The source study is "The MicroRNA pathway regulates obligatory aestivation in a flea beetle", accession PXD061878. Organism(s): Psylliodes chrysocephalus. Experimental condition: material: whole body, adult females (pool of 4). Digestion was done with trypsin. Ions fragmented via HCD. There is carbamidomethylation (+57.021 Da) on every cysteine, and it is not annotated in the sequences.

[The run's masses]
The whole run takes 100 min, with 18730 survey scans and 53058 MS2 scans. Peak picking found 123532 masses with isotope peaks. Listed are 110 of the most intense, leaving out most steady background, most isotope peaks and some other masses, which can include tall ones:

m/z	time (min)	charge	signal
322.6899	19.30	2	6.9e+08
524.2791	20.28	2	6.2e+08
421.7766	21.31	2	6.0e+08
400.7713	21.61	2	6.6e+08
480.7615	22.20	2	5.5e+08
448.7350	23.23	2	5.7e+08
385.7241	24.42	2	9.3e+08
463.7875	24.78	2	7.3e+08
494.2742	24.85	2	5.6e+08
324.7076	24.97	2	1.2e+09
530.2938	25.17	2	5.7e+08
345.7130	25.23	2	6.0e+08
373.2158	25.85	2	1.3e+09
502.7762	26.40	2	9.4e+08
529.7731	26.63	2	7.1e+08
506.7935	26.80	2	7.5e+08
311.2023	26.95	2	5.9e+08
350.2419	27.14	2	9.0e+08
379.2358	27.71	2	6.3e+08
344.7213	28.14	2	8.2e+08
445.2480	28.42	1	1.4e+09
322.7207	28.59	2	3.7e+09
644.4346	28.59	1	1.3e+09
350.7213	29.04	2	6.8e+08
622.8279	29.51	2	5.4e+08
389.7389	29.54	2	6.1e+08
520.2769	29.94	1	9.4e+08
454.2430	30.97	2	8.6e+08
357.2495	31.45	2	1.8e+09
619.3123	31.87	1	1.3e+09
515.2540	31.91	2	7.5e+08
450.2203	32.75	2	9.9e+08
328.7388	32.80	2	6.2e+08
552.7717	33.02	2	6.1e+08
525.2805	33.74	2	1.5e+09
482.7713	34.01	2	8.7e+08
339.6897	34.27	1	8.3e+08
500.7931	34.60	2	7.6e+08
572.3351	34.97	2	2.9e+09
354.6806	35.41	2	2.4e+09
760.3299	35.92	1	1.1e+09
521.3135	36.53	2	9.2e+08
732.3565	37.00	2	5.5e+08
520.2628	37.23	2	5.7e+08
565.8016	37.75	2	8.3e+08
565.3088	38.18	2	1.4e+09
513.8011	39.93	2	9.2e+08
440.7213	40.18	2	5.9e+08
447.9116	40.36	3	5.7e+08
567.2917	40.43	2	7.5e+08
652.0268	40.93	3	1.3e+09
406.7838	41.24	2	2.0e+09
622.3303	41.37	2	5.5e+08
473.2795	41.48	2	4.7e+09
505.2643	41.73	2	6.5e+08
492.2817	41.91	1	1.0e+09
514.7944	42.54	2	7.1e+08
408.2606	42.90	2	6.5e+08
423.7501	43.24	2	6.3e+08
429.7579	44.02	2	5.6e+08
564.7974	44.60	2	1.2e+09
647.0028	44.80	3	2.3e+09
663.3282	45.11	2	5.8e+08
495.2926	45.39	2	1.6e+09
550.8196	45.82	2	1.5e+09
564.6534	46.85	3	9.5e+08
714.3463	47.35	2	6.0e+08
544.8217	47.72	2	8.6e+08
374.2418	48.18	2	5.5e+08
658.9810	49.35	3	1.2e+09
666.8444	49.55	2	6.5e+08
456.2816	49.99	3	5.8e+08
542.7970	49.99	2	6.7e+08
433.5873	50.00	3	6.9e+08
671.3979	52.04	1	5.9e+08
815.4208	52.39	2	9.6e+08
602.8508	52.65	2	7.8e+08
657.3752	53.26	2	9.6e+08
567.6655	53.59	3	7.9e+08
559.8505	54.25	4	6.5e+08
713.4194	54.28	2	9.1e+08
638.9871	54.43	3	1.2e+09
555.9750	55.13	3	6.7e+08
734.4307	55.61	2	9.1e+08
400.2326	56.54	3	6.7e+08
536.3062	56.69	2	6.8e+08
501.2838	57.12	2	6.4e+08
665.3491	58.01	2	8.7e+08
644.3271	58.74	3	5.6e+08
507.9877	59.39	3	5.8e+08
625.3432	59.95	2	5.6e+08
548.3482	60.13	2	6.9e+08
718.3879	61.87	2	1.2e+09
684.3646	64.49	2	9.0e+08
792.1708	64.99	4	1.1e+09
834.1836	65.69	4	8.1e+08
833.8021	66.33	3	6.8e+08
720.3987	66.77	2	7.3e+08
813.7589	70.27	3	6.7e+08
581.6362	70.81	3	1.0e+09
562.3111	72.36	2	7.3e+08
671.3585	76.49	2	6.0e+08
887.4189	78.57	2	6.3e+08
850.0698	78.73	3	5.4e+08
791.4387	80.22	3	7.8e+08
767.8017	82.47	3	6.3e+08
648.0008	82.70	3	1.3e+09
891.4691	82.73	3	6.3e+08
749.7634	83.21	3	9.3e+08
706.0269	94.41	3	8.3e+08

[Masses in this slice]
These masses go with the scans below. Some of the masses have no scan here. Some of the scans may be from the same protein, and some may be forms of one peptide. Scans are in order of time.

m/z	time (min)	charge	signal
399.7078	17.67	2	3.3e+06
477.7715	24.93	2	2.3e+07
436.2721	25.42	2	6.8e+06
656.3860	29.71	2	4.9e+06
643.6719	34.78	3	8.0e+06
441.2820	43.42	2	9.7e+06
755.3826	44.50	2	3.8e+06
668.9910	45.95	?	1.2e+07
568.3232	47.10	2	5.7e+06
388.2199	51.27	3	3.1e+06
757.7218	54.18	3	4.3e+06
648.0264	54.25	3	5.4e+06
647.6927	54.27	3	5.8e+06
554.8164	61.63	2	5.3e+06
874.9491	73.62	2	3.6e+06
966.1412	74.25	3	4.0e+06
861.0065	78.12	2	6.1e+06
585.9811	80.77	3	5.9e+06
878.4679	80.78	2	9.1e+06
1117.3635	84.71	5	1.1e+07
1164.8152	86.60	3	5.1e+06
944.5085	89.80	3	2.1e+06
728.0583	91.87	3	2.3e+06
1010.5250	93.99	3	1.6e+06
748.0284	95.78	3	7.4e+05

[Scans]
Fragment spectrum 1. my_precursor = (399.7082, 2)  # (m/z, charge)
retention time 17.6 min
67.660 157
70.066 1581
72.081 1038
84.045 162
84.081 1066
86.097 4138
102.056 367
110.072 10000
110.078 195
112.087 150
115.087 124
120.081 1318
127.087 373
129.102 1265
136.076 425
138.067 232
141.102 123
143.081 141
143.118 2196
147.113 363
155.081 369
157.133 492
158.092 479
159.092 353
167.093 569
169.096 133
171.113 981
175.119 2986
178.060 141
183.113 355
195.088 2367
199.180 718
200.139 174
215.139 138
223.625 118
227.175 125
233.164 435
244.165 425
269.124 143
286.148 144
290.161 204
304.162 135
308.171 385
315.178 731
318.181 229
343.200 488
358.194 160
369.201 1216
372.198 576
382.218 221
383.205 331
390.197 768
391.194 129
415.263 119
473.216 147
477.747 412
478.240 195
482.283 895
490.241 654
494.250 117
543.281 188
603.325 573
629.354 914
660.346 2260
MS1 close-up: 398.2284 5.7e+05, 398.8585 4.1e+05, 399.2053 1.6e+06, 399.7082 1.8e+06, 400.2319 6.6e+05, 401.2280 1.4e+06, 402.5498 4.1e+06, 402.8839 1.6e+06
Best candidate: not identified

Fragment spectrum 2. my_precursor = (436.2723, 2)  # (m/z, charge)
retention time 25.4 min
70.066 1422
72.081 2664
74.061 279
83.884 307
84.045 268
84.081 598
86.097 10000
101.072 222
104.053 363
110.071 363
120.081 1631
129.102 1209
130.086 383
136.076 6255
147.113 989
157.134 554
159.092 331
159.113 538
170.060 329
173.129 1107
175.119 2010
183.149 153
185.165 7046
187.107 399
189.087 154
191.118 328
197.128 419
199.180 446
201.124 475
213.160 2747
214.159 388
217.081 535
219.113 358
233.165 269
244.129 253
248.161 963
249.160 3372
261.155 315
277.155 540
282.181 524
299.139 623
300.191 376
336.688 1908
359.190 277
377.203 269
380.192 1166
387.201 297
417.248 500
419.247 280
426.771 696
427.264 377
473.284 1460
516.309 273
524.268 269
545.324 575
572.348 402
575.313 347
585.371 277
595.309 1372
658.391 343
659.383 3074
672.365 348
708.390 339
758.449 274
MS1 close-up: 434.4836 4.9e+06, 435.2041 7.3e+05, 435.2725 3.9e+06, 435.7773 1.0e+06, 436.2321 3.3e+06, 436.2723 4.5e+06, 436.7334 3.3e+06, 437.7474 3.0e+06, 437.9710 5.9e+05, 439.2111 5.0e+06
Best candidate: IVSVGGIAR [99%]
Ion assignments:
70.066 1422 n/a
72.081 2664 immonium V
74.061 279 n/a
83.884 307 n/a
84.045 268 n/a
84.081 598 n/a
86.097 10000 immonium L/I
101.072 222 n/a
104.053 363 n/a
110.071 363 n/a
120.081 1631 n/a
129.102 1209 n/a
130.086 383 n/a
136.076 6255 n/a
147.113 989 n/a
157.134 554 n/a
159.092 331 n/a
159.113 538 internal VS-CO
170.060 329 n/a
173.129 1107 n/a
175.119 2010 y(1)
183.149 153 n/a
185.165 7046 a(2)
187.107 399 internal VS
189.087 154 n/a
191.118 328 n/a
197.128 419 n/a
199.180 446 n/a
201.124 475 n/a
213.160 2747 b(2)
214.159 388 n/a
217.081 535 n/a
219.113 358 n/a
233.165 269 n/a
244.129 253 internal SVG
248.161 963 n/a
249.160 3372 n/a
261.155 315 n/a
277.155 540 n/a
282.181 524 b(3)-H2O
299.139 623 n/a
300.191 376 b(3)
336.688 1908 n/a
359.190 277 n/a
377.203 269 n/a
380.192 1166 n/a
387.201 297 n/a
417.248 500 n/a
419.247 280 n/a
426.771 696 n/a
427.264 377 parent-H2O++
473.284 1460 y(5)
516.309 273 n/a
524.268 269 n/a
545.324 575 n/a
572.348 402 y(6)
575.313 347 n/a
585.371 277 n/a
595.309 1372 n/a
658.391 343 n/a
659.383 3074 y(7)
672.365 348 n/a
708.390 339 n/a
758.449 274 y(8)

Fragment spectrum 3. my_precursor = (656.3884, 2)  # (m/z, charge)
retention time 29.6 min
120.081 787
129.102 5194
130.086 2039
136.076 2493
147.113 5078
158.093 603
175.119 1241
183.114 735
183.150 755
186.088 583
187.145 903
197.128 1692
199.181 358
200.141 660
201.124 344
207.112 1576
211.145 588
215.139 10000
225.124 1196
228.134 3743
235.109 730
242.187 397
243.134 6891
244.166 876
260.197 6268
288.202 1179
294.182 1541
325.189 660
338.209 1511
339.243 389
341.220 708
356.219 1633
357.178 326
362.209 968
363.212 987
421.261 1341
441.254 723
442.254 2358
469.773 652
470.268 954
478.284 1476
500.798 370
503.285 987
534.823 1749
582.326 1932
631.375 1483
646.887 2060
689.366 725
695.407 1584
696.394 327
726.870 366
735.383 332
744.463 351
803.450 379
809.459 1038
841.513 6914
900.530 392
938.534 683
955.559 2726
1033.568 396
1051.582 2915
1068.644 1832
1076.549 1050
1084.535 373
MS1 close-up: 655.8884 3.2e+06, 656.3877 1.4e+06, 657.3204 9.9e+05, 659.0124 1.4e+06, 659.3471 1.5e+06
Best candidate: not identified

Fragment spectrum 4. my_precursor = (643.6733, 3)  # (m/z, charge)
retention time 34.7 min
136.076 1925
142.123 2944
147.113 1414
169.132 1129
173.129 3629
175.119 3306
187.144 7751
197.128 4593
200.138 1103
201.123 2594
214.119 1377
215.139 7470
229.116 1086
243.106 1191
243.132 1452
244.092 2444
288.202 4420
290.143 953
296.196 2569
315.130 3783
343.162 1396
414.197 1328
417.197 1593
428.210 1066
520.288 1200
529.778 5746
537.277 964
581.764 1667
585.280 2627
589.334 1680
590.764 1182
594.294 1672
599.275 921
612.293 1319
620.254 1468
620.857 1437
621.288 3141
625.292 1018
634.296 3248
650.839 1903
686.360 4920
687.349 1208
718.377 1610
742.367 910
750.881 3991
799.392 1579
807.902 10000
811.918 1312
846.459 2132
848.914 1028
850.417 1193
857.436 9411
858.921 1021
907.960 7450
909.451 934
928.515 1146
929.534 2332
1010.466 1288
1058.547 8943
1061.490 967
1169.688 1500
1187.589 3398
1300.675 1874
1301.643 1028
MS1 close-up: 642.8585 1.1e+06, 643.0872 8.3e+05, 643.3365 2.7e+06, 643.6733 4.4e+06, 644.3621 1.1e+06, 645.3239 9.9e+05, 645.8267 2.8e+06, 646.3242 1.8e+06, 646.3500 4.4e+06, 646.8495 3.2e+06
Best candidate: ITVNEAIEPDKEATEIR picked at isotope +1 [99%]
Ion assignments:
136.076 1925 n/a
142.123 2944 n/a
147.113 1414 n/a
169.132 1129 n/a
173.129 3629 internal TV-CO
175.119 3306 y(1)
187.144 7751 a(2)
197.128 4593 b(2)-H2O
200.138 1103 n/a
201.123 2594 internal TV
214.119 1377 internal VN
215.139 7470 b(2)
229.116 1086 n/a
243.106 1191 n/a
243.132 1452 internal IE
244.092 2444 internal NE
288.202 4420 y(2)
290.143 953 n/a
296.196 2569 b(3)-H2O
315.130 3783 internal NEA
343.162 1396 internal VNE
414.197 1328 internal VNEA
417.197 1593 n/a
428.210 1066 n/a
520.288 1200 n/a
529.778 5746 y(9)++
537.277 964 n/a
581.764 1667 n/a
585.280 2627 n/a
589.334 1680 y(5)
590.764 1182 n/a
594.294 1672 y(10)++
599.275 921 n/a
612.293 1319 n/a
620.254 1468 n/a
620.857 1437 n/a
621.288 3141 n/a
625.292 1018 n/a
634.296 3248 n/a
650.839 1903 y(11)++
686.360 4920 y(12)++
687.349 1208 n/a
718.377 1610 y(6)
742.367 910 y(13)-NH3++
750.881 3991 y(13)++
799.392 1579 y(14)-NH3++
807.902 10000 y(14)++
811.918 1312 n/a
846.459 2132 n/a
848.914 1028 n/a
850.417 1193 n/a
857.436 9411 y(15)++
858.921 1021 n/a
907.960 7450 y(16)++
909.451 934 n/a
928.515 1146 n/a
929.534 2332 n/a
1010.466 1288 n/a
1058.547 8943 y(9)
1061.490 967 n/a
1169.688 1500 n/a
1187.589 3398 y(10)
1300.675 1874 y(11)
1301.643 1028 n/a

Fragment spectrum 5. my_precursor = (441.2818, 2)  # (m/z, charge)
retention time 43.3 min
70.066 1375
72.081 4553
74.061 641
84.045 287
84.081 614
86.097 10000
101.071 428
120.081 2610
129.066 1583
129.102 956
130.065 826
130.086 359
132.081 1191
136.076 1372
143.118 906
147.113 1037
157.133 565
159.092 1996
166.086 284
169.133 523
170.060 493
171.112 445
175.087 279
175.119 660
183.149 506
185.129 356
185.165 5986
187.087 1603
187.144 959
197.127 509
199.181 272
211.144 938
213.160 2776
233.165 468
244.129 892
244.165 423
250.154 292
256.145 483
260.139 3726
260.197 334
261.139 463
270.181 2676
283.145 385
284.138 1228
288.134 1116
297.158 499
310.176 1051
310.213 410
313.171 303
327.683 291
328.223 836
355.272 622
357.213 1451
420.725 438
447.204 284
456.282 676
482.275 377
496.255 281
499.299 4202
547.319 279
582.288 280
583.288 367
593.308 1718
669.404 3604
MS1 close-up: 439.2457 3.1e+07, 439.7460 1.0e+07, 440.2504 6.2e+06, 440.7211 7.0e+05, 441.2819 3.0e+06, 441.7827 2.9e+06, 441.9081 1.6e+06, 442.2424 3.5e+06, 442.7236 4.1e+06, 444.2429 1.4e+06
Best candidate: VLGIPNLR [85%]
Ion assignments:
70.066 1375 immonium P
72.081 4553 immonium V
74.061 641 n/a
84.045 287 n/a
84.081 614 n/a
86.097 10000 immonium L/I
101.071 428 n/a
120.081 2610 n/a
129.066 1583 n/a
129.102 956 n/a
130.065 826 n/a
130.086 359 n/a
132.081 1191 n/a
136.076 1372 n/a
143.118 906 internal LG-CO
147.113 1037 n/a
157.133 565 n/a
159.092 1996 n/a
166.086 284 n/a
169.133 523 n/a
170.060 493 n/a
171.112 445 internal LG
175.087 279 n/a
175.119 660 y(1)
183.149 506 internal IP-CO
185.129 356 n/a
185.165 5986 a(2)
187.087 1603 n/a
187.144 959 n/a
197.127 509 n/a
199.181 272 n/a
211.144 938 internal IP
213.160 2776 b(2)
233.165 468 n/a
244.129 892 n/a
244.165 423 n/a
250.154 292 y(4)++
256.145 483 n/a
260.139 3726 n/a
260.197 334 n/a
261.139 463 n/a
270.181 2676 b(3)
283.145 385 n/a
284.138 1228 n/a
288.134 1116 n/a
297.158 499 n/a
310.176 1051 n/a
310.213 410 n/a
313.171 303 n/a
327.683 291 n/a
328.223 836 n/a
355.272 622 n/a
357.213 1451 n/a
420.725 438 n/a
447.204 284 n/a
456.282 676 n/a
482.275 377 y(4)-NH3
496.255 281 n/a
499.299 4202 y(4)
547.319 279 n/a
582.288 280 n/a
583.288 367 n/a
593.308 1718 n/a
669.404 3604 y(6)

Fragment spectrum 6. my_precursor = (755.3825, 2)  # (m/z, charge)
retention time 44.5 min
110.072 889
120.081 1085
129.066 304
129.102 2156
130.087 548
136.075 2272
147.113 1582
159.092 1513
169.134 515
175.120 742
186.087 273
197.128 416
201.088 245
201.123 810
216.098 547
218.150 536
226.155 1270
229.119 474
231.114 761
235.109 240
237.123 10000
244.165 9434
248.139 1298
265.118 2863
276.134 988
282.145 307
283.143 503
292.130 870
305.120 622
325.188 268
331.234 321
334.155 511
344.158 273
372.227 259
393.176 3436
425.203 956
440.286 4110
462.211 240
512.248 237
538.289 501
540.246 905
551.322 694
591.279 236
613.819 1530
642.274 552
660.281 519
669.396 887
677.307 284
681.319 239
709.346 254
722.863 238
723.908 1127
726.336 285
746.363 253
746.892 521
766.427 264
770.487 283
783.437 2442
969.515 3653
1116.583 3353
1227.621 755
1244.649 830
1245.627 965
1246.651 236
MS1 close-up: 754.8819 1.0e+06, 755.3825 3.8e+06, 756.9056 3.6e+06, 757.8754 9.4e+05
Best candidate: TYQFWNTQPVPK picked at isotope +1 [99%]
Ion assignments:
110.072 889 n/a
120.081 1085 immonium F
129.066 304 n/a
129.102 2156 y(1)-H2O
130.087 548 y(1)-NH3
136.075 2272 immonium Y
147.113 1582 y(1)
159.092 1513 immonium W
169.134 515 internal PV-CO
175.120 742 n/a
186.087 273 n/a
197.128 416 internal PV
201.088 245 n/a
201.123 810 n/a
216.098 547 internal NT
218.150 536 n/a
226.155 1270 y(2)-H2O
229.119 474 n/a
231.114 761 n/a
235.109 240 n/a
237.123 10000 a(2)
244.165 9434 y(2)
248.139 1298 internal QF-CO
265.118 2863 b(2)
276.134 988 internal QF
282.145 307 n/a
283.143 503 n/a
292.130 870 internal YQ
305.120 622 n/a
325.188 268 internal QPV
331.234 321 n/a
334.155 511 internal FW
344.158 273 internal NTQ
372.227 259 n/a
393.176 3436 b(3)
425.203 956 n/a
440.286 4110 y(4)
462.211 240 internal QFW
512.248 237 a(4)
538.289 501 n/a
540.246 905 b(4)
551.322 694 y(5)-NH3
591.279 236 n/a
613.819 1530 y(10)-H2O++
642.274 552 n/a
660.281 519 n/a
669.396 887 y(6)
677.307 284 n/a
681.319 239 n/a
709.346 254 n/a
722.863 238 n/a
723.908 1127 n/a
726.336 285 n/a
746.363 253 parent-NH3++
746.892 521 n/a
766.427 264 n/a
770.487 283 n/a
783.437 2442 y(7)
969.515 3653 y(8)
1116.583 3353 y(9)
1227.621 755 y(10)-NH3
1244.649 830 y(10)
1245.627 965 n/a
1246.651 236 n/a

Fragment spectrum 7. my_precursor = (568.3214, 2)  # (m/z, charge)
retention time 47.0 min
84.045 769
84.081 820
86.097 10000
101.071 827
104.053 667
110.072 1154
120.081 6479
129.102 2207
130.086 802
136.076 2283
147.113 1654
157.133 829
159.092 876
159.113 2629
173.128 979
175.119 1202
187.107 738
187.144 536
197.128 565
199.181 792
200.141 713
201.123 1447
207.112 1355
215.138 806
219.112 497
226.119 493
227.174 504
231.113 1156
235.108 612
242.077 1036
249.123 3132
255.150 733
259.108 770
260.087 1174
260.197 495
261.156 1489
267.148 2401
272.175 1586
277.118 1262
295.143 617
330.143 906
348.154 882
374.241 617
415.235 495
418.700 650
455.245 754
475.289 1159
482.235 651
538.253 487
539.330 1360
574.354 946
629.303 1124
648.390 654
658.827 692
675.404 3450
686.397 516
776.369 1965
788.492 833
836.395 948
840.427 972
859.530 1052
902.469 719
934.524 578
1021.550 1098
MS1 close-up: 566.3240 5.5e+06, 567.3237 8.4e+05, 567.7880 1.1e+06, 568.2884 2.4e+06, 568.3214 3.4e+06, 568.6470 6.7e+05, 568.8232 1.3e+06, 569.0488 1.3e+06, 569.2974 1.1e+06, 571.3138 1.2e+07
Best candidate: EFAITVTINK [99%]
Ion assignments:
84.045 769 immonium E-H2O
84.081 820 immonium K-NH3
86.097 10000 immonium L/I
101.071 827 n/a
104.053 667 n/a
110.072 1154 n/a
120.081 6479 immonium F
129.102 2207 y(1)-H2O
130.086 802 y(1)-NH3
136.076 2283 n/a
147.113 1654 y(1)
157.133 829 n/a
159.092 876 n/a
159.113 2629 n/a
173.128 979 internal TV-CO
175.119 1202 n/a
187.107 738 n/a
187.144 536 internal IT-CO
197.128 565 internal IT-H2O
199.181 792 n/a
200.141 713 n/a
201.123 1447 internal TV
207.112 1355 n/a
215.138 806 internal IT
219.112 497 internal FA
226.119 493 n/a
227.174 504 n/a
231.113 1156 n/a
235.108 612 n/a
242.077 1036 n/a
249.123 3132 a(2)
255.150 733 n/a
259.108 770 b(2)-H2O
260.087 1174 n/a
260.197 495 n/a
261.156 1489 y(2)
267.148 2401 n/a
272.175 1586 n/a
277.118 1262 b(2)
295.143 617 n/a
330.143 906 b(3)-H2O
348.154 882 b(3)
374.241 617 y(3)
415.235 495 n/a
418.700 650 n/a
455.245 754 n/a
475.289 1159 y(4)
482.235 651 n/a
538.253 487 n/a
539.330 1360 n/a
574.354 946 y(5)
629.303 1124 n/a
648.390 654 n/a
658.827 692 n/a
675.404 3450 y(6)
686.397 516 n/a
776.369 1965 n/a
788.492 833 y(7)
836.395 948 n/a
840.427 972 n/a
859.530 1052 y(8)
902.469 719 n/a
934.524 578 n/a
1021.550 1098 n/a

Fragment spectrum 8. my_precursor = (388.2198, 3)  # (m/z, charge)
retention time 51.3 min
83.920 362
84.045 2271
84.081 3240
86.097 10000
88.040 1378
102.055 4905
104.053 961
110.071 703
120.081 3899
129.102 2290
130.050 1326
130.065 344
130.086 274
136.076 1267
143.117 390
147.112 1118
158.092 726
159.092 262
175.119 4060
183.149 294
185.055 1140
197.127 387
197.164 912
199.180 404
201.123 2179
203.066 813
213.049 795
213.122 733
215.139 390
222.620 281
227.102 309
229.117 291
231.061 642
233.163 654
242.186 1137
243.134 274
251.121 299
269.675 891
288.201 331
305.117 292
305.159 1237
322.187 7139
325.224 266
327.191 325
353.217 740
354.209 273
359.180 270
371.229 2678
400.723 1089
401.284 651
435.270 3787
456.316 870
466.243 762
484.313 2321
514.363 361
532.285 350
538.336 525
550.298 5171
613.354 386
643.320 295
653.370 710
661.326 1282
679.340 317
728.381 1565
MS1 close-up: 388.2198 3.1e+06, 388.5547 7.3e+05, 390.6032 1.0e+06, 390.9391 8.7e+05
Best candidate: KLELEDLFR [99%]
Ion assignments:
83.920 362 n/a
84.045 2271 immonium E-H2O
84.081 3240 immonium K-NH3
86.097 10000 immonium L/I
88.040 1378 immonium D
102.055 4905 immonium E
104.053 961 n/a
110.071 703 n/a
120.081 3899 immonium F
129.102 2290 n/a
130.050 1326 n/a
130.065 344 n/a
130.086 274 n/a
136.076 1267 n/a
143.117 390 n/a
147.112 1118 n/a
158.092 726 y(1)-NH3
159.092 262 n/a
175.119 4060 y(1)
183.149 294 n/a
185.055 1140 n/a
197.127 387 n/a
197.164 912 n/a
199.180 404 n/a
201.123 2179 internal DL-CO
203.066 813 n/a
213.049 795 n/a
213.122 733 n/a
215.139 390 internal LE-CO
222.620 281 n/a
227.102 309 n/a
229.117 291 internal DL
231.061 642 n/a
233.163 654 n/a
242.186 1137 b(2)
243.134 274 internal LE
251.121 299 n/a
269.675 891 n/a
288.201 331 n/a
305.117 292 n/a
305.159 1237 y(2)-NH3
322.187 7139 y(2)
325.224 266 n/a
327.191 325 n/a
353.217 740 b(3)-H2O
354.209 273 n/a
359.180 270 n/a
371.229 2678 b(3)
400.723 1089 n/a
401.284 651 n/a
435.270 3787 y(3)
456.316 870 a(4)
466.243 762 n/a
484.313 2321 b(4)
514.363 361 n/a
532.285 350 y(4)-H2O
538.336 525 n/a
550.298 5171 y(4)
613.354 386 b(5)
643.320 295 n/a
653.370 710 n/a
661.326 1282 y(5)-H2O
679.340 317 y(5)
728.381 1565 b(6)

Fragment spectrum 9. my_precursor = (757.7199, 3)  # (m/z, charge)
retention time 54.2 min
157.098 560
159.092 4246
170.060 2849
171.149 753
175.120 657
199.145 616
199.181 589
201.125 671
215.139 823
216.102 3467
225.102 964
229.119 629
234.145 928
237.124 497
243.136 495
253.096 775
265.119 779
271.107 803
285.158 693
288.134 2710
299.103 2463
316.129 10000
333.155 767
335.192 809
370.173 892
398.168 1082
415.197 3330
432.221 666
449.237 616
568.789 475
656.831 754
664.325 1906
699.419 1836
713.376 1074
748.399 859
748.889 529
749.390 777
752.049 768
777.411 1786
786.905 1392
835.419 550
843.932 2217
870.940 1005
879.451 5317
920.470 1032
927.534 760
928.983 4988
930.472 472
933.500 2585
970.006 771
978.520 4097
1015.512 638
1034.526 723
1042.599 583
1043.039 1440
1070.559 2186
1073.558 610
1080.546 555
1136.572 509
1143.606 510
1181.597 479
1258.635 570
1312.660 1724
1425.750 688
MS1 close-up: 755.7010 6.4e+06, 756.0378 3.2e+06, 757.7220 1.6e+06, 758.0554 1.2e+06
Best candidate: WEVVANFINQHGVLSQNTSK [99%]
Ion assignments:
157.098 560 internal GV
159.092 4246 immonium W
170.060 2849 n/a
171.149 753 internal VV-CO
175.120 657 n/a
199.145 616 internal VV
199.181 589 n/a
201.125 671 internal LS
215.139 823 n/a
216.102 3467 n/a
225.102 964 n/a
229.119 629 internal EV
234.145 928 y(2)
237.124 497 n/a
243.136 495 n/a
253.096 775 n/a
265.119 779 n/a
271.107 803 n/a
285.158 693 internal VAN
288.134 2710 a(2)
299.103 2463 n/a
316.129 10000 b(2)
333.155 767 internal ANF
335.192 809 y(3)
370.173 892 n/a
398.168 1082 n/a
415.197 3330 b(3)
432.221 666 internal VANF
449.237 616 y(4)
568.789 475 n/a
656.831 754 y(12)++
664.325 1906 y(6)
699.419 1836 n/a
713.376 1074 y(13)++
748.399 859 n/a
748.889 529 n/a
749.390 777 n/a
752.049 768 parent-NH3+++
777.411 1786 y(7)
786.905 1392 y(14)++
835.419 550 y(15)-NH3++
843.932 2217 y(15)++
870.940 1005 y(16)-NH3++
879.451 5317 y(16)++
920.470 1032 y(17)-NH3++
927.534 760 n/a
928.983 4988 y(17)++
930.472 472 n/a
933.500 2585 y(9)
970.006 771 y(18)-NH3++
978.520 4097 y(18)++
1015.512 638 n/a
1034.526 723 y(19)-NH3++
1042.599 583 n/a
1043.039 1440 y(19)++
1070.559 2186 y(10)
1073.558 610 n/a
1080.546 555 n/a
1136.572 509 n/a
1143.606 510 n/a
1181.597 479 y(11)-NH3
1258.635 570 n/a
1312.660 1724 y(12)
1425.750 688 y(13)

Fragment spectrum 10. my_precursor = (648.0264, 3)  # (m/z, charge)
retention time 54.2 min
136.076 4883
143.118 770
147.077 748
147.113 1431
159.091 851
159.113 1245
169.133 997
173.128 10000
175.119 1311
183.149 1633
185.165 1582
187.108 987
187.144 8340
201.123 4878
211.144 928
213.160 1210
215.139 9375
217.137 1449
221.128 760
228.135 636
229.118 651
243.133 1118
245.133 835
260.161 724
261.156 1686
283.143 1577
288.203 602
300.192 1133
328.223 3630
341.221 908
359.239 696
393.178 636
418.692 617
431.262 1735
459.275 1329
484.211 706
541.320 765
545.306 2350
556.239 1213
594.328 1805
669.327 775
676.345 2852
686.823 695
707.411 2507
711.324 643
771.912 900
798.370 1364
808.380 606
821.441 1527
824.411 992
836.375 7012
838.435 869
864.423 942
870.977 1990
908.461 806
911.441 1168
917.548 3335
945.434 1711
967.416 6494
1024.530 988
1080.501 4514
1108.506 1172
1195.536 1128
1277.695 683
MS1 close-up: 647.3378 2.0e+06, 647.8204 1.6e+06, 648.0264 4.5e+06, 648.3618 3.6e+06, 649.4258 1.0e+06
Best candidate: SIVVAGHSCIPILYGLNK picked at isotope +1 [99%]
Ion assignments:
136.076 4883 immonium Y
143.118 770 n/a
147.077 748 n/a
147.113 1431 y(1)
159.091 851 n/a
159.113 1245 n/a
169.133 997 n/a
173.128 10000 a(2)
175.119 1311 n/a
183.149 1633 n/a
185.165 1582 n/a
187.108 987 n/a
187.144 8340 n/a
201.123 4878 b(2)
211.144 928 n/a
213.160 1210 n/a
215.139 9375 n/a
217.137 1449 n/a
221.128 760 n/a
228.135 636 internal VAG
229.118 651 n/a
243.133 1118 n/a
245.133 835 n/a
260.161 724 n/a
261.156 1686 y(2)
283.143 1577 n/a
288.203 602 n/a
300.192 1133 b(3)
328.223 3630 n/a
341.221 908 n/a
359.239 696 n/a
393.178 636 n/a
418.692 617 n/a
431.262 1735 y(4)
459.275 1329 y(8)++
484.211 706 n/a
541.320 765 n/a
545.306 2350 n/a
556.239 1213 n/a
594.328 1805 y(5)
669.327 775 n/a
676.345 2852 n/a
686.823 695 n/a
707.411 2507 y(6)
711.324 643 n/a
771.912 900 y(14)++
798.370 1364 n/a
808.380 606 n/a
821.441 1527 y(15)++
824.411 992 n/a
836.375 7012 n/a
838.435 869 n/a
864.423 942 n/a
870.977 1990 y(16)++
908.461 806 n/a
911.441 1168 b(9)
917.548 3335 y(8)
945.434 1711 n/a
967.416 6494 n/a
1024.530 988 b(10)
1080.501 4514 n/a
1108.506 1172 n/a
1195.536 1128 n/a
1277.695 683 y(11)

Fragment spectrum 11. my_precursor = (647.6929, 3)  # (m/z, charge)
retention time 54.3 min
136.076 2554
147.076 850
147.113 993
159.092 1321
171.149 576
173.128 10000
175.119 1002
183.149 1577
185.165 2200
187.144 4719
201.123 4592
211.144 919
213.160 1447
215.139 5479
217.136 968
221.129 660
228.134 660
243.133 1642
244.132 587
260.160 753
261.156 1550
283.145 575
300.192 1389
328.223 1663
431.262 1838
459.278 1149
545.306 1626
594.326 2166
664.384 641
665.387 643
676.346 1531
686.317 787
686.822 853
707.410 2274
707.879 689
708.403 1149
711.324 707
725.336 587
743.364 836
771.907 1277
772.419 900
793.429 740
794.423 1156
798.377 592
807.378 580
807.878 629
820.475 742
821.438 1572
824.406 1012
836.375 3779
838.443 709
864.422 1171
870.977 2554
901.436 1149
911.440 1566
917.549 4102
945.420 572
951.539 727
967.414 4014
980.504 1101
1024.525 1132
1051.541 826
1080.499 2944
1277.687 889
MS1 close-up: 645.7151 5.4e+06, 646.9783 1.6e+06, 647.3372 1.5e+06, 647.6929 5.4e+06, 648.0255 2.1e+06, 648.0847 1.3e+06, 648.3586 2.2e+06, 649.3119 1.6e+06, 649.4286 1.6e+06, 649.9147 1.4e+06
Best candidate: SIVVAGHSCIPILYGLNK [99%]
Ion assignments:
136.076 2554 immonium Y
147.076 850 n/a
147.113 993 y(1)
159.092 1321 n/a
171.149 576 n/a
173.128 10000 a(2)
175.119 1002 n/a
183.149 1577 internal IP-CO
185.165 2200 internal IV-CO
187.144 4719 n/a
201.123 4592 b(2)
211.144 919 internal IP
213.160 1447 internal IV
215.139 5479 n/a
217.136 968 n/a
221.129 660 n/a
228.134 660 internal LN
243.133 1642 n/a
244.132 587 y(2)-NH3
260.160 753 n/a
261.156 1550 y(2)
283.145 575 n/a
300.192 1389 b(3)
328.223 1663 n/a
431.262 1838 y(4)
459.278 1149 y(8)++
545.306 1626 n/a
594.326 2166 y(5)
664.384 641 b(7)
665.387 643 n/a
676.346 1531 n/a
686.317 787 n/a
686.822 853 n/a
707.410 2274 y(6)
707.879 689 y(12)++
708.403 1149 n/a
711.324 707 n/a
725.336 587 n/a
743.364 836 n/a
771.907 1277 y(14)++
772.419 900 n/a
793.429 740 n/a
794.423 1156 n/a
798.377 592 n/a
807.378 580 n/a
807.878 629 n/a
820.475 742 n/a
821.438 1572 y(15)++
824.406 1012 n/a
836.375 3779 n/a
838.443 709 n/a
864.422 1171 n/a
870.977 2554 y(16)++
901.436 1149 n/a
911.440 1566 b(9)
917.549 4102 y(8)
945.420 572 n/a
951.539 727 n/a
967.414 4014 n/a
980.504 1101 n/a
1024.525 1132 b(10)
1051.541 826 n/a
1080.499 2944 n/a
1277.687 889 y(11)

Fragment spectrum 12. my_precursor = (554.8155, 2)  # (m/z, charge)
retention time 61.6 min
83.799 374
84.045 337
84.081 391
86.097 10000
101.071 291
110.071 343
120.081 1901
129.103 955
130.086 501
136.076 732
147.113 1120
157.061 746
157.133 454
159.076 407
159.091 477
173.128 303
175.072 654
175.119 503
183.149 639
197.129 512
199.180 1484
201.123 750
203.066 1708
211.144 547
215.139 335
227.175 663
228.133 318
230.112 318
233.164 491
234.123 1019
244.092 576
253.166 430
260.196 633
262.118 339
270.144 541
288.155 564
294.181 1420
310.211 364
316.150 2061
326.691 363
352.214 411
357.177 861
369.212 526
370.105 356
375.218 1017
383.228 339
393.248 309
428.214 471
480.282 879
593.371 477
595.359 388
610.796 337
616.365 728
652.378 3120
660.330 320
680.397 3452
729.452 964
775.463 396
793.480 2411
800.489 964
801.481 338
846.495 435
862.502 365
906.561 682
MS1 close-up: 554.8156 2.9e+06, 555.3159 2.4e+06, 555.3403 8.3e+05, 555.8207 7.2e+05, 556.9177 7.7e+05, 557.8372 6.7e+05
Best candidate: SDILSISVFK [99%]
Ion assignments:
83.799 374 n/a
84.045 337 n/a
84.081 391 immonium K-NH3
86.097 10000 immonium L/I
101.071 291 n/a
110.071 343 n/a
120.081 1901 immonium F
129.103 955 y(1)-H2O
130.086 501 y(1)-NH3
136.076 732 n/a
147.113 1120 y(1)
157.061 746 n/a
157.133 454 n/a
159.076 407 n/a
159.091 477 n/a
173.128 303 internal LS-CO
175.072 654 a(2)
175.119 503 n/a
183.149 639 n/a
197.129 512 n/a
199.180 1484 internal IL-CO
201.123 750 internal LS
203.066 1708 b(2)
211.144 547 n/a
215.139 335 n/a
227.175 663 internal IL
228.133 318 n/a
230.112 318 n/a
233.164 491 n/a
234.123 1019 n/a
244.092 576 n/a
253.166 430 n/a
260.196 633 n/a
262.118 339 n/a
270.144 541 n/a
288.155 564 a(3)
294.181 1420 y(2)
310.211 364 n/a
316.150 2061 b(3)
326.691 363 n/a
352.214 411 n/a
357.177 861 n/a
369.212 526 n/a
370.105 356 n/a
375.218 1017 n/a
383.228 339 n/a
393.248 309 y(3)
428.214 471 n/a
480.282 879 y(4)
593.371 477 y(5)
595.359 388 n/a
610.796 337 n/a
616.365 728 n/a
652.378 3120 n/a
660.330 320 n/a
680.397 3452 y(6)
729.452 964 n/a
775.463 396 n/a
793.480 2411 y(7)
800.489 964 n/a
801.481 338 n/a
846.495 435 n/a
862.502 365 n/a
906.561 682 y(8)

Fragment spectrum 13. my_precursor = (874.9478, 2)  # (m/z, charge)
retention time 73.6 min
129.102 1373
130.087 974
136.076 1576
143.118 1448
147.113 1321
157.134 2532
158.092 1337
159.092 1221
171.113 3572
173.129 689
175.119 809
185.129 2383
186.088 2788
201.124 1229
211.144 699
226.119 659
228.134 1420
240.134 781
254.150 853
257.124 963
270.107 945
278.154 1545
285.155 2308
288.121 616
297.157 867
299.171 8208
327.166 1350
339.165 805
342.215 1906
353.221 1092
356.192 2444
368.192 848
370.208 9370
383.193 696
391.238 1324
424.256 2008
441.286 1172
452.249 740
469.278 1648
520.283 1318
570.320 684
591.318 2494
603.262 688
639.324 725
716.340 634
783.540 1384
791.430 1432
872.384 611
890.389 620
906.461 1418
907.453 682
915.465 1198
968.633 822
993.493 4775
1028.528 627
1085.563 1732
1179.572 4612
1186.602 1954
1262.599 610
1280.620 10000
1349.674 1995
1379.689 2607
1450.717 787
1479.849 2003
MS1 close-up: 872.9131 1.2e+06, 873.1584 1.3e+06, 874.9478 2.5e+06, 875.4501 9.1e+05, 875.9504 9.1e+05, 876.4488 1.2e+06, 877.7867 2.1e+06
Best candidate: ALNAVTWSDTVAEIMK [99%]
Ion assignments:
129.102 1373 y(1)-H2O
130.087 974 y(1)-NH3
136.076 1576 n/a
143.118 1448 internal AV-CO
147.113 1321 y(1)
157.134 2532 a(2)
158.092 1337 internal NA-CO
159.092 1221 immonium W
171.113 3572 internal AV
173.129 689 internal VT-CO
175.119 809 n/a
185.129 2383 b(2)
186.088 2788 internal NA
201.124 1229 internal VT
211.144 699 n/a
226.119 659 n/a
228.134 1420 internal LN
240.134 781 n/a
254.150 853 n/a
257.124 963 n/a
270.107 945 n/a
278.154 1545 y(2)
285.155 2308 internal NAV
288.121 616 n/a
297.157 867 n/a
299.171 8208 b(3)
327.166 1350 n/a
339.165 805 n/a
342.215 1906 a(4)
353.221 1092 n/a
356.192 2444 n/a
368.192 848 n/a
370.208 9370 b(4)
383.193 696 n/a
391.238 1324 y(3)
424.256 2008 n/a
441.286 1172 n/a
452.249 740 b(5)-NH3
469.278 1648 b(5)
520.283 1318 y(4)
570.320 684 b(6)
591.318 2494 y(5)
603.262 688 n/a
639.324 725 n/a
716.340 634 n/a
783.540 1384 n/a
791.430 1432 y(7)
872.384 611 n/a
890.389 620 n/a
906.461 1418 y(8)
907.453 682 n/a
915.465 1198 n/a
968.633 822 n/a
993.493 4775 y(9)
1028.528 627 n/a
1085.563 1732 n/a
1179.572 4612 y(10)
1186.602 1954 n/a
1262.599 610 y(11)-H2O
1280.620 10000 y(11)
1349.674 1995 n/a
1379.689 2607 y(12)
1450.717 787 y(13)
1479.849 2003 n/a

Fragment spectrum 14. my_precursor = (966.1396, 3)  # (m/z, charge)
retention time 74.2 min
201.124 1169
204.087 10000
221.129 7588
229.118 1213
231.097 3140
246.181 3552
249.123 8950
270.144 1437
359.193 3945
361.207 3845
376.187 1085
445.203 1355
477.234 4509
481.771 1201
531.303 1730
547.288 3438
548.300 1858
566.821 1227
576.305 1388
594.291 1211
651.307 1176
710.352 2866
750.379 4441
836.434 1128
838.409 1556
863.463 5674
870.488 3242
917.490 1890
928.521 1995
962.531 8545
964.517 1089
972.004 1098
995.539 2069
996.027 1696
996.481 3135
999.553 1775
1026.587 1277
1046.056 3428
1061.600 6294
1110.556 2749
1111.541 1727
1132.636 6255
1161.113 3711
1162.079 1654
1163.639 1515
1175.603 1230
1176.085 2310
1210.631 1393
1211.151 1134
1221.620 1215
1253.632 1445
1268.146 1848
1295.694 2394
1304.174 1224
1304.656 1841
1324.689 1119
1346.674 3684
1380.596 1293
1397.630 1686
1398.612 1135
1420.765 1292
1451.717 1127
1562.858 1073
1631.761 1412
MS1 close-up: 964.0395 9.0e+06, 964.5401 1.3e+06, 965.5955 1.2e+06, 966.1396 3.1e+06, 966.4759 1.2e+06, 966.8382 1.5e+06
Best candidate: unidentified

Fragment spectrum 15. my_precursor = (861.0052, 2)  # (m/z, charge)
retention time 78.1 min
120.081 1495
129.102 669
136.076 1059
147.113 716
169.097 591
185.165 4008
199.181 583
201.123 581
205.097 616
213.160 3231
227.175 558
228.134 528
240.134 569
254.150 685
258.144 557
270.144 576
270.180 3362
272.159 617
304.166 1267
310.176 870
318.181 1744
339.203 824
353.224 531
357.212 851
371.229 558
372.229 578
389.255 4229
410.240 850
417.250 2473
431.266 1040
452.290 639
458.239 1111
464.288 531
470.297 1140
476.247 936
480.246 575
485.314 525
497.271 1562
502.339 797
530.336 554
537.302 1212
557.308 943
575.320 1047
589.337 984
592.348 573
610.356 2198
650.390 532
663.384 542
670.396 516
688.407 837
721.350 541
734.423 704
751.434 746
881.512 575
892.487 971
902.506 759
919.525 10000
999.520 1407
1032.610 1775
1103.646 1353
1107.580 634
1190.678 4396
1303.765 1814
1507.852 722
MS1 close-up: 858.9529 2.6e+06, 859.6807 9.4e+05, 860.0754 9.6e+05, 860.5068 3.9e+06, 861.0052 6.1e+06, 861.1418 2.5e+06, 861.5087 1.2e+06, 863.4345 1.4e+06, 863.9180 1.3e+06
Best candidate: LVGFISAIPATLNIYK picked at isotope +1 [99%]
Ion assignments:
120.081 1495 immonium F
129.102 669 y(1)-H2O
136.076 1059 immonium Y
147.113 716 y(1)
169.097 591 internal PA
185.165 4008 a(2)
199.181 583 n/a
201.123 581 internal IS
205.097 616 internal GF
213.160 3231 b(2)
227.175 558 n/a
228.134 528 internal LN
240.134 569 n/a
254.150 685 internal ISA-H2O
258.144 557 n/a
270.144 576 internal PAT
270.180 3362 b(3)
272.159 617 internal ISA
304.166 1267 internal VGF
310.176 870 y(2)
318.181 1744 internal GFI
339.203 824 n/a
353.224 531 n/a
357.212 851 n/a
371.229 558 n/a
372.229 578 n/a
389.255 4229 a(4)
410.240 850 n/a
417.250 2473 b(4)
431.266 1040 n/a
452.290 639 n/a
458.239 1111 n/a
464.288 531 n/a
470.297 1140 n/a
476.247 936 n/a
480.246 575 n/a
485.314 525 n/a
497.271 1562 internal PATLN
502.339 797 a(5)
530.336 554 b(5)
537.302 1212 y(4)
557.308 943 n/a
575.320 1047 n/a
589.337 984 n/a
592.348 573 n/a
610.356 2198 internal PATLNI
650.390 532 y(5)
663.384 542 n/a
670.396 516 b(7)-H2O
688.407 837 b(7)
721.350 541 n/a
734.423 704 n/a
751.434 746 y(6)
881.512 575 n/a
892.487 971 n/a
902.506 759 y(8)-NH3
919.525 10000 y(8)
999.520 1407 n/a
1032.610 1775 y(9)
1103.646 1353 y(10)
1107.580 634 n/a
1190.678 4396 y(11)
1303.765 1814 y(12)
1507.852 722 y(14)

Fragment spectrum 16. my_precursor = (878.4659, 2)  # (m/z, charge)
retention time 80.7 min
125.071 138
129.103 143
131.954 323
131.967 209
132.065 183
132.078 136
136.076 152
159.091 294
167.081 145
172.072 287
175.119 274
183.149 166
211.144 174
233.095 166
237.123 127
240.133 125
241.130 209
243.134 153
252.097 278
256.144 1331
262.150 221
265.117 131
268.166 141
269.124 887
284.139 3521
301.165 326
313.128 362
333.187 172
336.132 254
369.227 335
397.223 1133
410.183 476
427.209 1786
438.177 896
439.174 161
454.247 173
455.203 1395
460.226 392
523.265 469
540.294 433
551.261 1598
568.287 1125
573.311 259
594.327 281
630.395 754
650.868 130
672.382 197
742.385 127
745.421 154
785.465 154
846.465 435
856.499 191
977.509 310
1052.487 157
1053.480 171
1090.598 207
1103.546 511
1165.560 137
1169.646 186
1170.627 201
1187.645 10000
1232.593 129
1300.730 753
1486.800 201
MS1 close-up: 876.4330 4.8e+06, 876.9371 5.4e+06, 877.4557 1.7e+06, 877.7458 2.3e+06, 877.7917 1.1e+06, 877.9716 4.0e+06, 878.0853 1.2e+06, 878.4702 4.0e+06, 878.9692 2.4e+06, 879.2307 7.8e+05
Best candidate: GNPWIPLMTDALISAR picked at isotope +1 [98%]
Ion assignments:
125.071 138 n/a
129.103 143 n/a
131.954 323 n/a
131.967 209 n/a
132.065 183 n/a
132.078 136 n/a
136.076 152 n/a
159.091 294 immonium W
167.081 145 n/a
172.072 287 b(2)
175.119 274 y(1)
183.149 166 internal IP-CO
211.144 174 internal IP
233.095 166 internal MT
237.123 127 n/a
240.133 125 n/a
241.130 209 a(3)
243.134 153 n/a
252.097 278 b(3)-NH3
256.144 1331 internal PW-CO
262.150 221 n/a
265.117 131 n/a
268.166 141 n/a
269.124 887 b(3)
284.139 3521 internal PW
301.165 326 n/a
313.128 362 n/a
333.187 172 y(3)
336.132 254 n/a
369.227 335 n/a
397.223 1133 internal PWI
410.183 476 n/a
427.209 1786 a(4)
438.177 896 b(4)-NH3
439.174 161 n/a
454.247 173 n/a
455.203 1395 b(4)
460.226 392 n/a
523.265 469 n/a
540.294 433 a(5)
551.261 1598 b(5)-NH3
568.287 1125 b(5)
573.311 259 n/a
594.327 281 y(11)++
630.395 754 y(6)
650.868 130 y(12)++
672.382 197 n/a
742.385 127 n/a
745.421 154 y(7)
785.465 154 n/a
846.465 435 y(8)
856.499 191 n/a
977.509 310 y(9)
1052.487 157 n/a
1053.480 171 n/a
1090.598 207 y(10)
1103.546 511 n/a
1165.560 137 n/a
1169.646 186 n/a
1170.627 201 y(11)-NH3
1187.645 10000 y(11)
1232.593 129 n/a
1300.730 753 y(12)
1486.800 201 y(13)

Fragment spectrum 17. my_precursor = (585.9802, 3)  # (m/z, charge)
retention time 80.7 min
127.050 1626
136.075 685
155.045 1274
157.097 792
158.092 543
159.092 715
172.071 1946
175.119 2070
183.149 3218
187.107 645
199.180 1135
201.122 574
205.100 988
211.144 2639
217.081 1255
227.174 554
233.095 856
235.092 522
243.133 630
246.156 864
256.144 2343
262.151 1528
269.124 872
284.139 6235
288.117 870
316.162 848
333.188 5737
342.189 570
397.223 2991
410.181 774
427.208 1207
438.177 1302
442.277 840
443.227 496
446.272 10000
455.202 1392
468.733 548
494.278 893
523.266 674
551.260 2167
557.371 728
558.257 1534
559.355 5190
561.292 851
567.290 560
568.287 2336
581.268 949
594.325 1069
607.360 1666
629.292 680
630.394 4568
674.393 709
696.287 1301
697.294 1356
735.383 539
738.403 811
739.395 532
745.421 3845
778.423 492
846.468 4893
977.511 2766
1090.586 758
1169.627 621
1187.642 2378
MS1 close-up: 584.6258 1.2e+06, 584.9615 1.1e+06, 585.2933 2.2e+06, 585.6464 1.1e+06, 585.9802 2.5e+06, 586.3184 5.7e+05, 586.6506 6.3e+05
Best candidate: GNPWIPLMTDALISAR picked at isotope +1 [99%]
Ion assignments:
127.050 1626 n/a
136.075 685 n/a
155.045 1274 b(2)-NH3
157.097 792 n/a
158.092 543 y(1)-NH3
159.092 715 immonium W
172.071 1946 b(2)
175.119 2070 y(1)
183.149 3218 internal IP-CO
187.107 645 n/a
199.180 1135 internal LI-CO
201.122 574 internal IS
205.100 988 internal MT-CO
211.144 2639 internal IP
217.081 1255 internal TD
227.174 554 internal LI
233.095 856 internal MT
235.092 522 n/a
243.133 630 n/a
246.156 864 y(2)
256.144 2343 internal PW-CO
262.151 1528 n/a
269.124 872 b(3)
284.139 6235 internal PW
288.117 870 internal TDA
316.162 848 y(3)-NH3
333.188 5737 y(3)
342.189 570 n/a
397.223 2991 internal PWI
410.181 774 n/a
427.208 1207 a(4)
438.177 1302 b(4)-NH3
442.277 840 n/a
443.227 496 n/a
446.272 10000 y(4)
455.202 1392 b(4)
468.733 548 n/a
494.278 893 internal PWIP
523.266 674 n/a
551.260 2167 b(5)-NH3
557.371 728 n/a
558.257 1534 internal PLMTD
559.355 5190 y(5)
561.292 851 n/a
567.290 560 n/a
568.287 2336 b(5)
581.268 949 n/a
594.325 1069 y(11)++
607.360 1666 internal PWIPL
629.292 680 internal PLMTDA
630.394 4568 y(6)
674.393 709 n/a
696.287 1301 n/a
697.294 1356 n/a
735.383 539 n/a
738.403 811 internal PWIPLM
739.395 532 n/a
745.421 3845 y(7)
778.423 492 b(7)
846.468 4893 y(8)
977.511 2766 y(9)
1090.586 758 y(10)
1169.627 621 y(11)-H2O
1187.642 2378 y(11)

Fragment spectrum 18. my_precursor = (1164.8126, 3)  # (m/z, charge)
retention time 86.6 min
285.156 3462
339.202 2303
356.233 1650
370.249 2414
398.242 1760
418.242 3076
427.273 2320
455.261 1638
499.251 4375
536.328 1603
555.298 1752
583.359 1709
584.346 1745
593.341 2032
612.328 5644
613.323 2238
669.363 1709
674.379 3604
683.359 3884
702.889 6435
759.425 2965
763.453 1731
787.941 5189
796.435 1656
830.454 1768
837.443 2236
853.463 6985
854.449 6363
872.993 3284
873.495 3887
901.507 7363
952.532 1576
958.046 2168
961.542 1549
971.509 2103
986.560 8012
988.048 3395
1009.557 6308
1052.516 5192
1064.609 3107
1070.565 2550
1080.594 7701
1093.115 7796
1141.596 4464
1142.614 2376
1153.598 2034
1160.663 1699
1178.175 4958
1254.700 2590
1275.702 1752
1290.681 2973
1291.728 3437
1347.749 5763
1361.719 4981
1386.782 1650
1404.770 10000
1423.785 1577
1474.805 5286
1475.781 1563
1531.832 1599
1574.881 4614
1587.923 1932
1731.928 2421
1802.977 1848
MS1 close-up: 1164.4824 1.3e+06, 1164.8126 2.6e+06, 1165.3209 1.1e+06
Best candidate: none found
Part of the spectrum fits: AGAVLDAGSIIASLELDDASLVTK (2+), giving 1290.68 (y(12)), 1361.72 (y(13)), 1474.81 (y(14)), 1731.93 (y(17)), 1802.98 (y(18))

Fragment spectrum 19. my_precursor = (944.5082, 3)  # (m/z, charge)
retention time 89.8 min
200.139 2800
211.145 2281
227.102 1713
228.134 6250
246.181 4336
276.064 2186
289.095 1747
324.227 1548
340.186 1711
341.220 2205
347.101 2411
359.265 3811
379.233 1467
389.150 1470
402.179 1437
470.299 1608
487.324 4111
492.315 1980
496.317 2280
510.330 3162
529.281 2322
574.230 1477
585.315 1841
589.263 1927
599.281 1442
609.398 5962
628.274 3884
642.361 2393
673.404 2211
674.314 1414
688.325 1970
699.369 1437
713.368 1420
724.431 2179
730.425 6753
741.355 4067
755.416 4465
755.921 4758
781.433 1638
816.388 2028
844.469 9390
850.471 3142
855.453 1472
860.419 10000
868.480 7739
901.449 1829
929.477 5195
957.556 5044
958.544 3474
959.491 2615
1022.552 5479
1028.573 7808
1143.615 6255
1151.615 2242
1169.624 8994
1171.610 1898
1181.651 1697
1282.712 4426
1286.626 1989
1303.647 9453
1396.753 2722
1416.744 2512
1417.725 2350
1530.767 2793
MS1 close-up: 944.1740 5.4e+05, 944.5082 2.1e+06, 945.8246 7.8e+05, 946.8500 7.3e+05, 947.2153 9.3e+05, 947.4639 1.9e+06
Best candidate: VNPLPLLGREQEIDLFM[Oxidation]TLFSRAR [35%]
Ion assignments:
200.139 2800 n/a
211.145 2281 n/a
227.102 1713 n/a
228.134 6250 n/a
246.181 4336 n/a
276.064 2186 n/a
289.095 1747 n/a
324.227 1548 n/a
340.186 1711 n/a
341.220 2205 n/a
347.101 2411 n/a
359.265 3811 n/a
379.233 1467 n/a
389.150 1470 n/a
402.179 1437 n/a
470.299 1608 n/a
487.324 4111 n/a
492.315 1980 n/a
496.317 2280 n/a
510.330 3162 n/a
529.281 2322 n/a
574.230 1477 n/a
585.315 1841 n/a
589.263 1927 n/a
599.281 1442 n/a
609.398 5962 n/a
628.274 3884 n/a
642.361 2393 n/a
673.404 2211 n/a
674.314 1414 n/a
688.325 1970 n/a
699.369 1437 n/a
713.368 1420 n/a
724.431 2179 n/a
730.425 6753 b(13)++
741.355 4067 n/a
755.416 4465 n/a
755.921 4758 n/a
781.433 1638 n/a
816.388 2028 n/a
844.469 9390 b(15)++
850.471 3142 n/a
855.453 1472 n/a
860.419 10000 n/a
868.480 7739 n/a
901.449 1829 n/a
929.477 5195 n/a
957.556 5044 n/a
958.544 3474 n/a
959.491 2615 n/a
1022.552 5479 n/a
1028.573 7808 n/a
1143.615 6255 n/a
1151.615 2242 n/a
1169.624 8994 n/a
1171.610 1898 n/a
1181.651 1697 n/a
1282.712 4426 n/a
1286.626 1989 n/a
1303.647 9453 n/a
1396.753 2722 n/a
1416.744 2512 n/a
1417.725 2350 n/a
1530.767 2793 n/a

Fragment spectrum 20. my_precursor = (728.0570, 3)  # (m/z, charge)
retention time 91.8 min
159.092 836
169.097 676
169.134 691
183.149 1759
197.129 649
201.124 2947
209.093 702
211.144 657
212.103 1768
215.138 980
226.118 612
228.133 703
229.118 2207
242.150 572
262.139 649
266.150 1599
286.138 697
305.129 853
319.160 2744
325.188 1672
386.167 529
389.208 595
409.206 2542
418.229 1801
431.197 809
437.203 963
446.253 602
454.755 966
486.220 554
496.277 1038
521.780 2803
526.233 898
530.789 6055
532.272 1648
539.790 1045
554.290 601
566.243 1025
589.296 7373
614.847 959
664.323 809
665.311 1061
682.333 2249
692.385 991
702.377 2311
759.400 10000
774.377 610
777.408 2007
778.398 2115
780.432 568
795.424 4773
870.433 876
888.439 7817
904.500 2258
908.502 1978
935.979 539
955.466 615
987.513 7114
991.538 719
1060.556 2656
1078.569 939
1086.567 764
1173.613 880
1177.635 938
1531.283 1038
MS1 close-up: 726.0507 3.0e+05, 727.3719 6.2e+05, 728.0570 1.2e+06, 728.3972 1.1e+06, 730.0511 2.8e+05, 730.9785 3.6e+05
Best candidate: QPDIEVLLTSVVEGLGNVGDK [99%]
Ion assignments:
159.092 836 n/a
169.097 676 n/a
169.134 691 n/a
183.149 1759 n/a
197.129 649 internal LT-H2O
201.124 2947 internal DI-CO
209.093 702 b(2)-NH3
211.144 657 n/a
212.103 1768 n/a
215.138 980 internal LT
226.118 612 b(2)
228.133 703 internal GLG
229.118 2207 internal DI
242.150 572 n/a
262.139 649 y(2)
266.150 1599 n/a
286.138 697 internal VEG
305.129 853 n/a
319.160 2744 y(3)
325.188 1672 n/a
386.167 529 internal NVGD
389.208 595 n/a
409.206 2542 n/a
418.229 1801 y(4)
431.197 809 n/a
437.203 963 b(4)-NH3
446.253 602 n/a
454.755 966 n/a
486.220 554 n/a
496.277 1038 n/a
521.780 2803 n/a
526.233 898 n/a
530.789 6055 n/a
532.272 1648 y(5)
539.790 1045 n/a
554.290 601 n/a
566.243 1025 b(5)-NH3
589.296 7373 y(6)
614.847 959 n/a
664.323 809 b(6)-H2O
665.311 1061 b(6)-NH3
682.333 2249 b(6)
692.385 991 n/a
702.377 2311 y(7)
759.400 10000 y(8)
774.377 610 n/a
777.408 2007 b(7)-H2O
778.398 2115 b(7)-NH3
780.432 568 n/a
795.424 4773 b(7)
870.433 876 y(9)-H2O
888.439 7817 y(9)
904.500 2258 n/a
908.502 1978 b(8)
935.979 539 n/a
955.466 615 n/a
987.513 7114 y(10)
991.538 719 b(9)-H2O
1060.556 2656 n/a
1078.569 939 b(10)-H2O
1086.567 764 y(11)
1173.613 880 y(12)
1177.635 938 b(11)-H2O
1531.283 1038 n/a

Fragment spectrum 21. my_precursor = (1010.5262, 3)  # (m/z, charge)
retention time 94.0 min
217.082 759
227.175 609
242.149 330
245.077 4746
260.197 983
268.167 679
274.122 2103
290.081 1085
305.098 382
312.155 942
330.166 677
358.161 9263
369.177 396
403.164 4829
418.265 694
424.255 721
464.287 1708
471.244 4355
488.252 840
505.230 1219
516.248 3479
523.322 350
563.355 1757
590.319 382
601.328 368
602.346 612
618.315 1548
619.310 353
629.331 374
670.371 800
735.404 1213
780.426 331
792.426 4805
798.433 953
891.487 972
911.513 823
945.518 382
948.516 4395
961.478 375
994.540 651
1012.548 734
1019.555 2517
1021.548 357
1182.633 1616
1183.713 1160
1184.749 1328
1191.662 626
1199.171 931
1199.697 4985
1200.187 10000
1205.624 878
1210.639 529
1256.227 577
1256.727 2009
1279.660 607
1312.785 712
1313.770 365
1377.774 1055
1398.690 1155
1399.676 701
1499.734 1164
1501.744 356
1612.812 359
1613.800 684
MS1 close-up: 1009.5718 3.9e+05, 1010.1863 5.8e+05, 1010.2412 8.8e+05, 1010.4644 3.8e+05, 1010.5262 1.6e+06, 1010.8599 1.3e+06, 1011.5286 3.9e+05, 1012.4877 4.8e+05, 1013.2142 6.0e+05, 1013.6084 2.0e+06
Best candidate: unassigned

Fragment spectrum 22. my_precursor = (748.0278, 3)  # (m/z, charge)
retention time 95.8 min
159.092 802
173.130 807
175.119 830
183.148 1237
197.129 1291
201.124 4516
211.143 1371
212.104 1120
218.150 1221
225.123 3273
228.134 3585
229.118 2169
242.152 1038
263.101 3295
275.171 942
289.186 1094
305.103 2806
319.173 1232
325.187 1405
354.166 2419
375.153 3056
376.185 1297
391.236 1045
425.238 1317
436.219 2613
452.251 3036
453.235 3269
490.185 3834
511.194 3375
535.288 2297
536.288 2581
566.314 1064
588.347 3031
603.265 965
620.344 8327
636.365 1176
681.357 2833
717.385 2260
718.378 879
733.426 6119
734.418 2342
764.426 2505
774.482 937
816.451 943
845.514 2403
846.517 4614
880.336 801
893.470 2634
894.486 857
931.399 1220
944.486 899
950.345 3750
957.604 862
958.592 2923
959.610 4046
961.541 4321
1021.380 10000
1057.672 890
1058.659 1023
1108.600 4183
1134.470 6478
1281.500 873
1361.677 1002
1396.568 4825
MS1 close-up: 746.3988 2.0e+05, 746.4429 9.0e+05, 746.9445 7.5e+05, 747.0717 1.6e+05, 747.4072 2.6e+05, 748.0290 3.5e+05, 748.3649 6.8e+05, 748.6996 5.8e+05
Best candidate: [Gln->pyro-Glu]-QLDDEDHNALFDLITQMLK [99%]
Ion assignments:
159.092 802 n/a
173.130 807 n/a
175.119 830 n/a
183.148 1237 n/a
197.129 1291 a(2)
201.124 4516 n/a
211.143 1371 n/a
212.104 1120 n/a
218.150 1221 n/a
225.123 3273 b(2)
228.134 3585 n/a
229.118 2169 n/a
242.152 1038 n/a
263.101 3295 n/a
275.171 942 n/a
289.186 1094 n/a
305.103 2806 n/a
319.173 1232 n/a
325.187 1405 n/a
354.166 2419 n/a
375.153 3056 n/a
376.185 1297 internal LFD
391.236 1045 y(3)
425.238 1317 n/a
436.219 2613 n/a
452.251 3036 n/a
453.235 3269 n/a
490.185 3834 n/a
511.194 3375 b(9)++
535.288 2297 n/a
536.288 2581 n/a
566.314 1064 n/a
588.347 3031 n/a
603.265 965 n/a
620.344 8327 y(5)
636.365 1176 n/a
681.357 2833 n/a
717.385 2260 n/a
718.378 879 n/a
733.426 6119 y(6)
734.418 2342 n/a
764.426 2505 n/a
774.482 937 n/a
816.451 943 n/a
845.514 2403 n/a
846.517 4614 y(7)
880.336 801 n/a
893.470 2634 n/a
894.486 857 n/a
931.399 1220 n/a
944.486 899 n/a
950.345 3750 b(8)
957.604 862 n/a
958.592 2923 n/a
959.610 4046 n/a
961.541 4321 y(8)
1021.380 10000 b(9)
1057.672 890 n/a
1058.659 1023 n/a
1108.600 4183 y(9)
1134.470 6478 b(10)
1281.500 873 n/a
1361.677 1002 n/a
1396.568 4825 b(12)

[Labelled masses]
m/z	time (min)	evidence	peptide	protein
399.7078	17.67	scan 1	unknown	-
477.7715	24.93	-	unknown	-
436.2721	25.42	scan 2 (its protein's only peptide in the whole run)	IVSVGGIAR	Uncharacterized protein (A0A9P0CRH0) (rests on one peptide)
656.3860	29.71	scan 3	unknown	-
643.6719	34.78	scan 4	ITVNEAIEPDKEATEIR picked at isotope +1	Glycylpeptide N-tetradecanoyltransferase (A0A9P0CL48)
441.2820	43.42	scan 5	VLGIPNLR	DnaJ homolog subfamily C member 2 (A0A9P0GLQ2)
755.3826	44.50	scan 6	TYQFWNTQPVPK picked at isotope +1	Glycylpeptide N-tetradecanoyltransferase (A0A9P0CL48)
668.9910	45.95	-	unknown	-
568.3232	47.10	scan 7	EFAITVTINK	Large ribosomal subunit protein bL9m (A0A9P0GF91)
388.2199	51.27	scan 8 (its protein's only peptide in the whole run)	KLELEDLFR	Protein sarah (A0A9P0DCH8) (rests on one peptide)
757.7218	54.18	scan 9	WEVVANFINQHGVLSQNTSK	DnaJ homolog subfamily C member 2 (A0A9P0GLQ2)
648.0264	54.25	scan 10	SIVVAGHSCIPILYGLNK picked at isotope +1	Actin-related protein 2/3 complex subunit (A0A9P0D2I2)
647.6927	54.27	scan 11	SIVVAGHSCIPILYGLNK	Actin-related protein 2/3 complex subunit (A0A9P0D2I2)
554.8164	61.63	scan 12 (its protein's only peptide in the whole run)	SDILSISVFK	Angio-associated migratory cell protein (A0A9P0D415) (rests on one peptide)
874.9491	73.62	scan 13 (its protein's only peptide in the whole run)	ALNAVTWSDTVAEIMK	COP9 signalosome complex subunit 8 (A0A9P0GLM5) (rests on one peptide)
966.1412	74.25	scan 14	unknown	-
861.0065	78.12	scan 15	LVGFISAIPATLNIYK picked at isotope +1	Glycylpeptide N-tetradecanoyltransferase (A0A9P0CL48)
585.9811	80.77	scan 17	GNPWIPLMTDALISAR picked at isotope +1	Glycylpeptide N-tetradecanoyltransferase (A0A9P0CL48)
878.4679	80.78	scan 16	GNPWIPLMTDALISAR picked at isotope +1	Glycylpeptide N-tetradecanoyltransferase (A0A9P0CL48)
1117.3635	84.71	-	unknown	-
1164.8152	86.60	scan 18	unknown	-
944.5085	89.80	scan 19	VNPLPLLGREQEIDLFM[Oxidation]TLFSRAR (only a guess)	-
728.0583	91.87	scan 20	QPDIEVLLTSVVEGLGNVGDK	Large ribosomal subunit protein bL9m (A0A9P0GF91)
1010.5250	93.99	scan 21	unknown	-
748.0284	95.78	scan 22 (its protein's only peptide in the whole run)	[Gln->pyro-Glu]-QLDDEDHNALFDLITQMLK	dual-specificity kinase (A0A9P0CNV0) (rests on one peptide)

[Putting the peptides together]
- Scans 4, 6, 15, 16 and 17: 4 peptides of Glycylpeptide N-tetradecanoyltransferase (PSYICH_LOCUS3245, A0A9P0CL48). These scans cover residues 100-111, 116-132, 208-223 and 413-428 of its 481 residues.
- Scans 5 and 9: 2 peptides of DnaJ homolog subfamily C member 2 (PSYICH_LOCUS14711, A0A9P0GLQ2). These scans cover residues 88-95 and 463-482 of its 627 residues.
- Scans 7 and 20: 2 peptides of Large ribosomal subunit protein bL9m (PSYICH_LOCUS11405, A0A9P0GF91). These scans cover residues 72-92 and 201-210 of its 289 residues.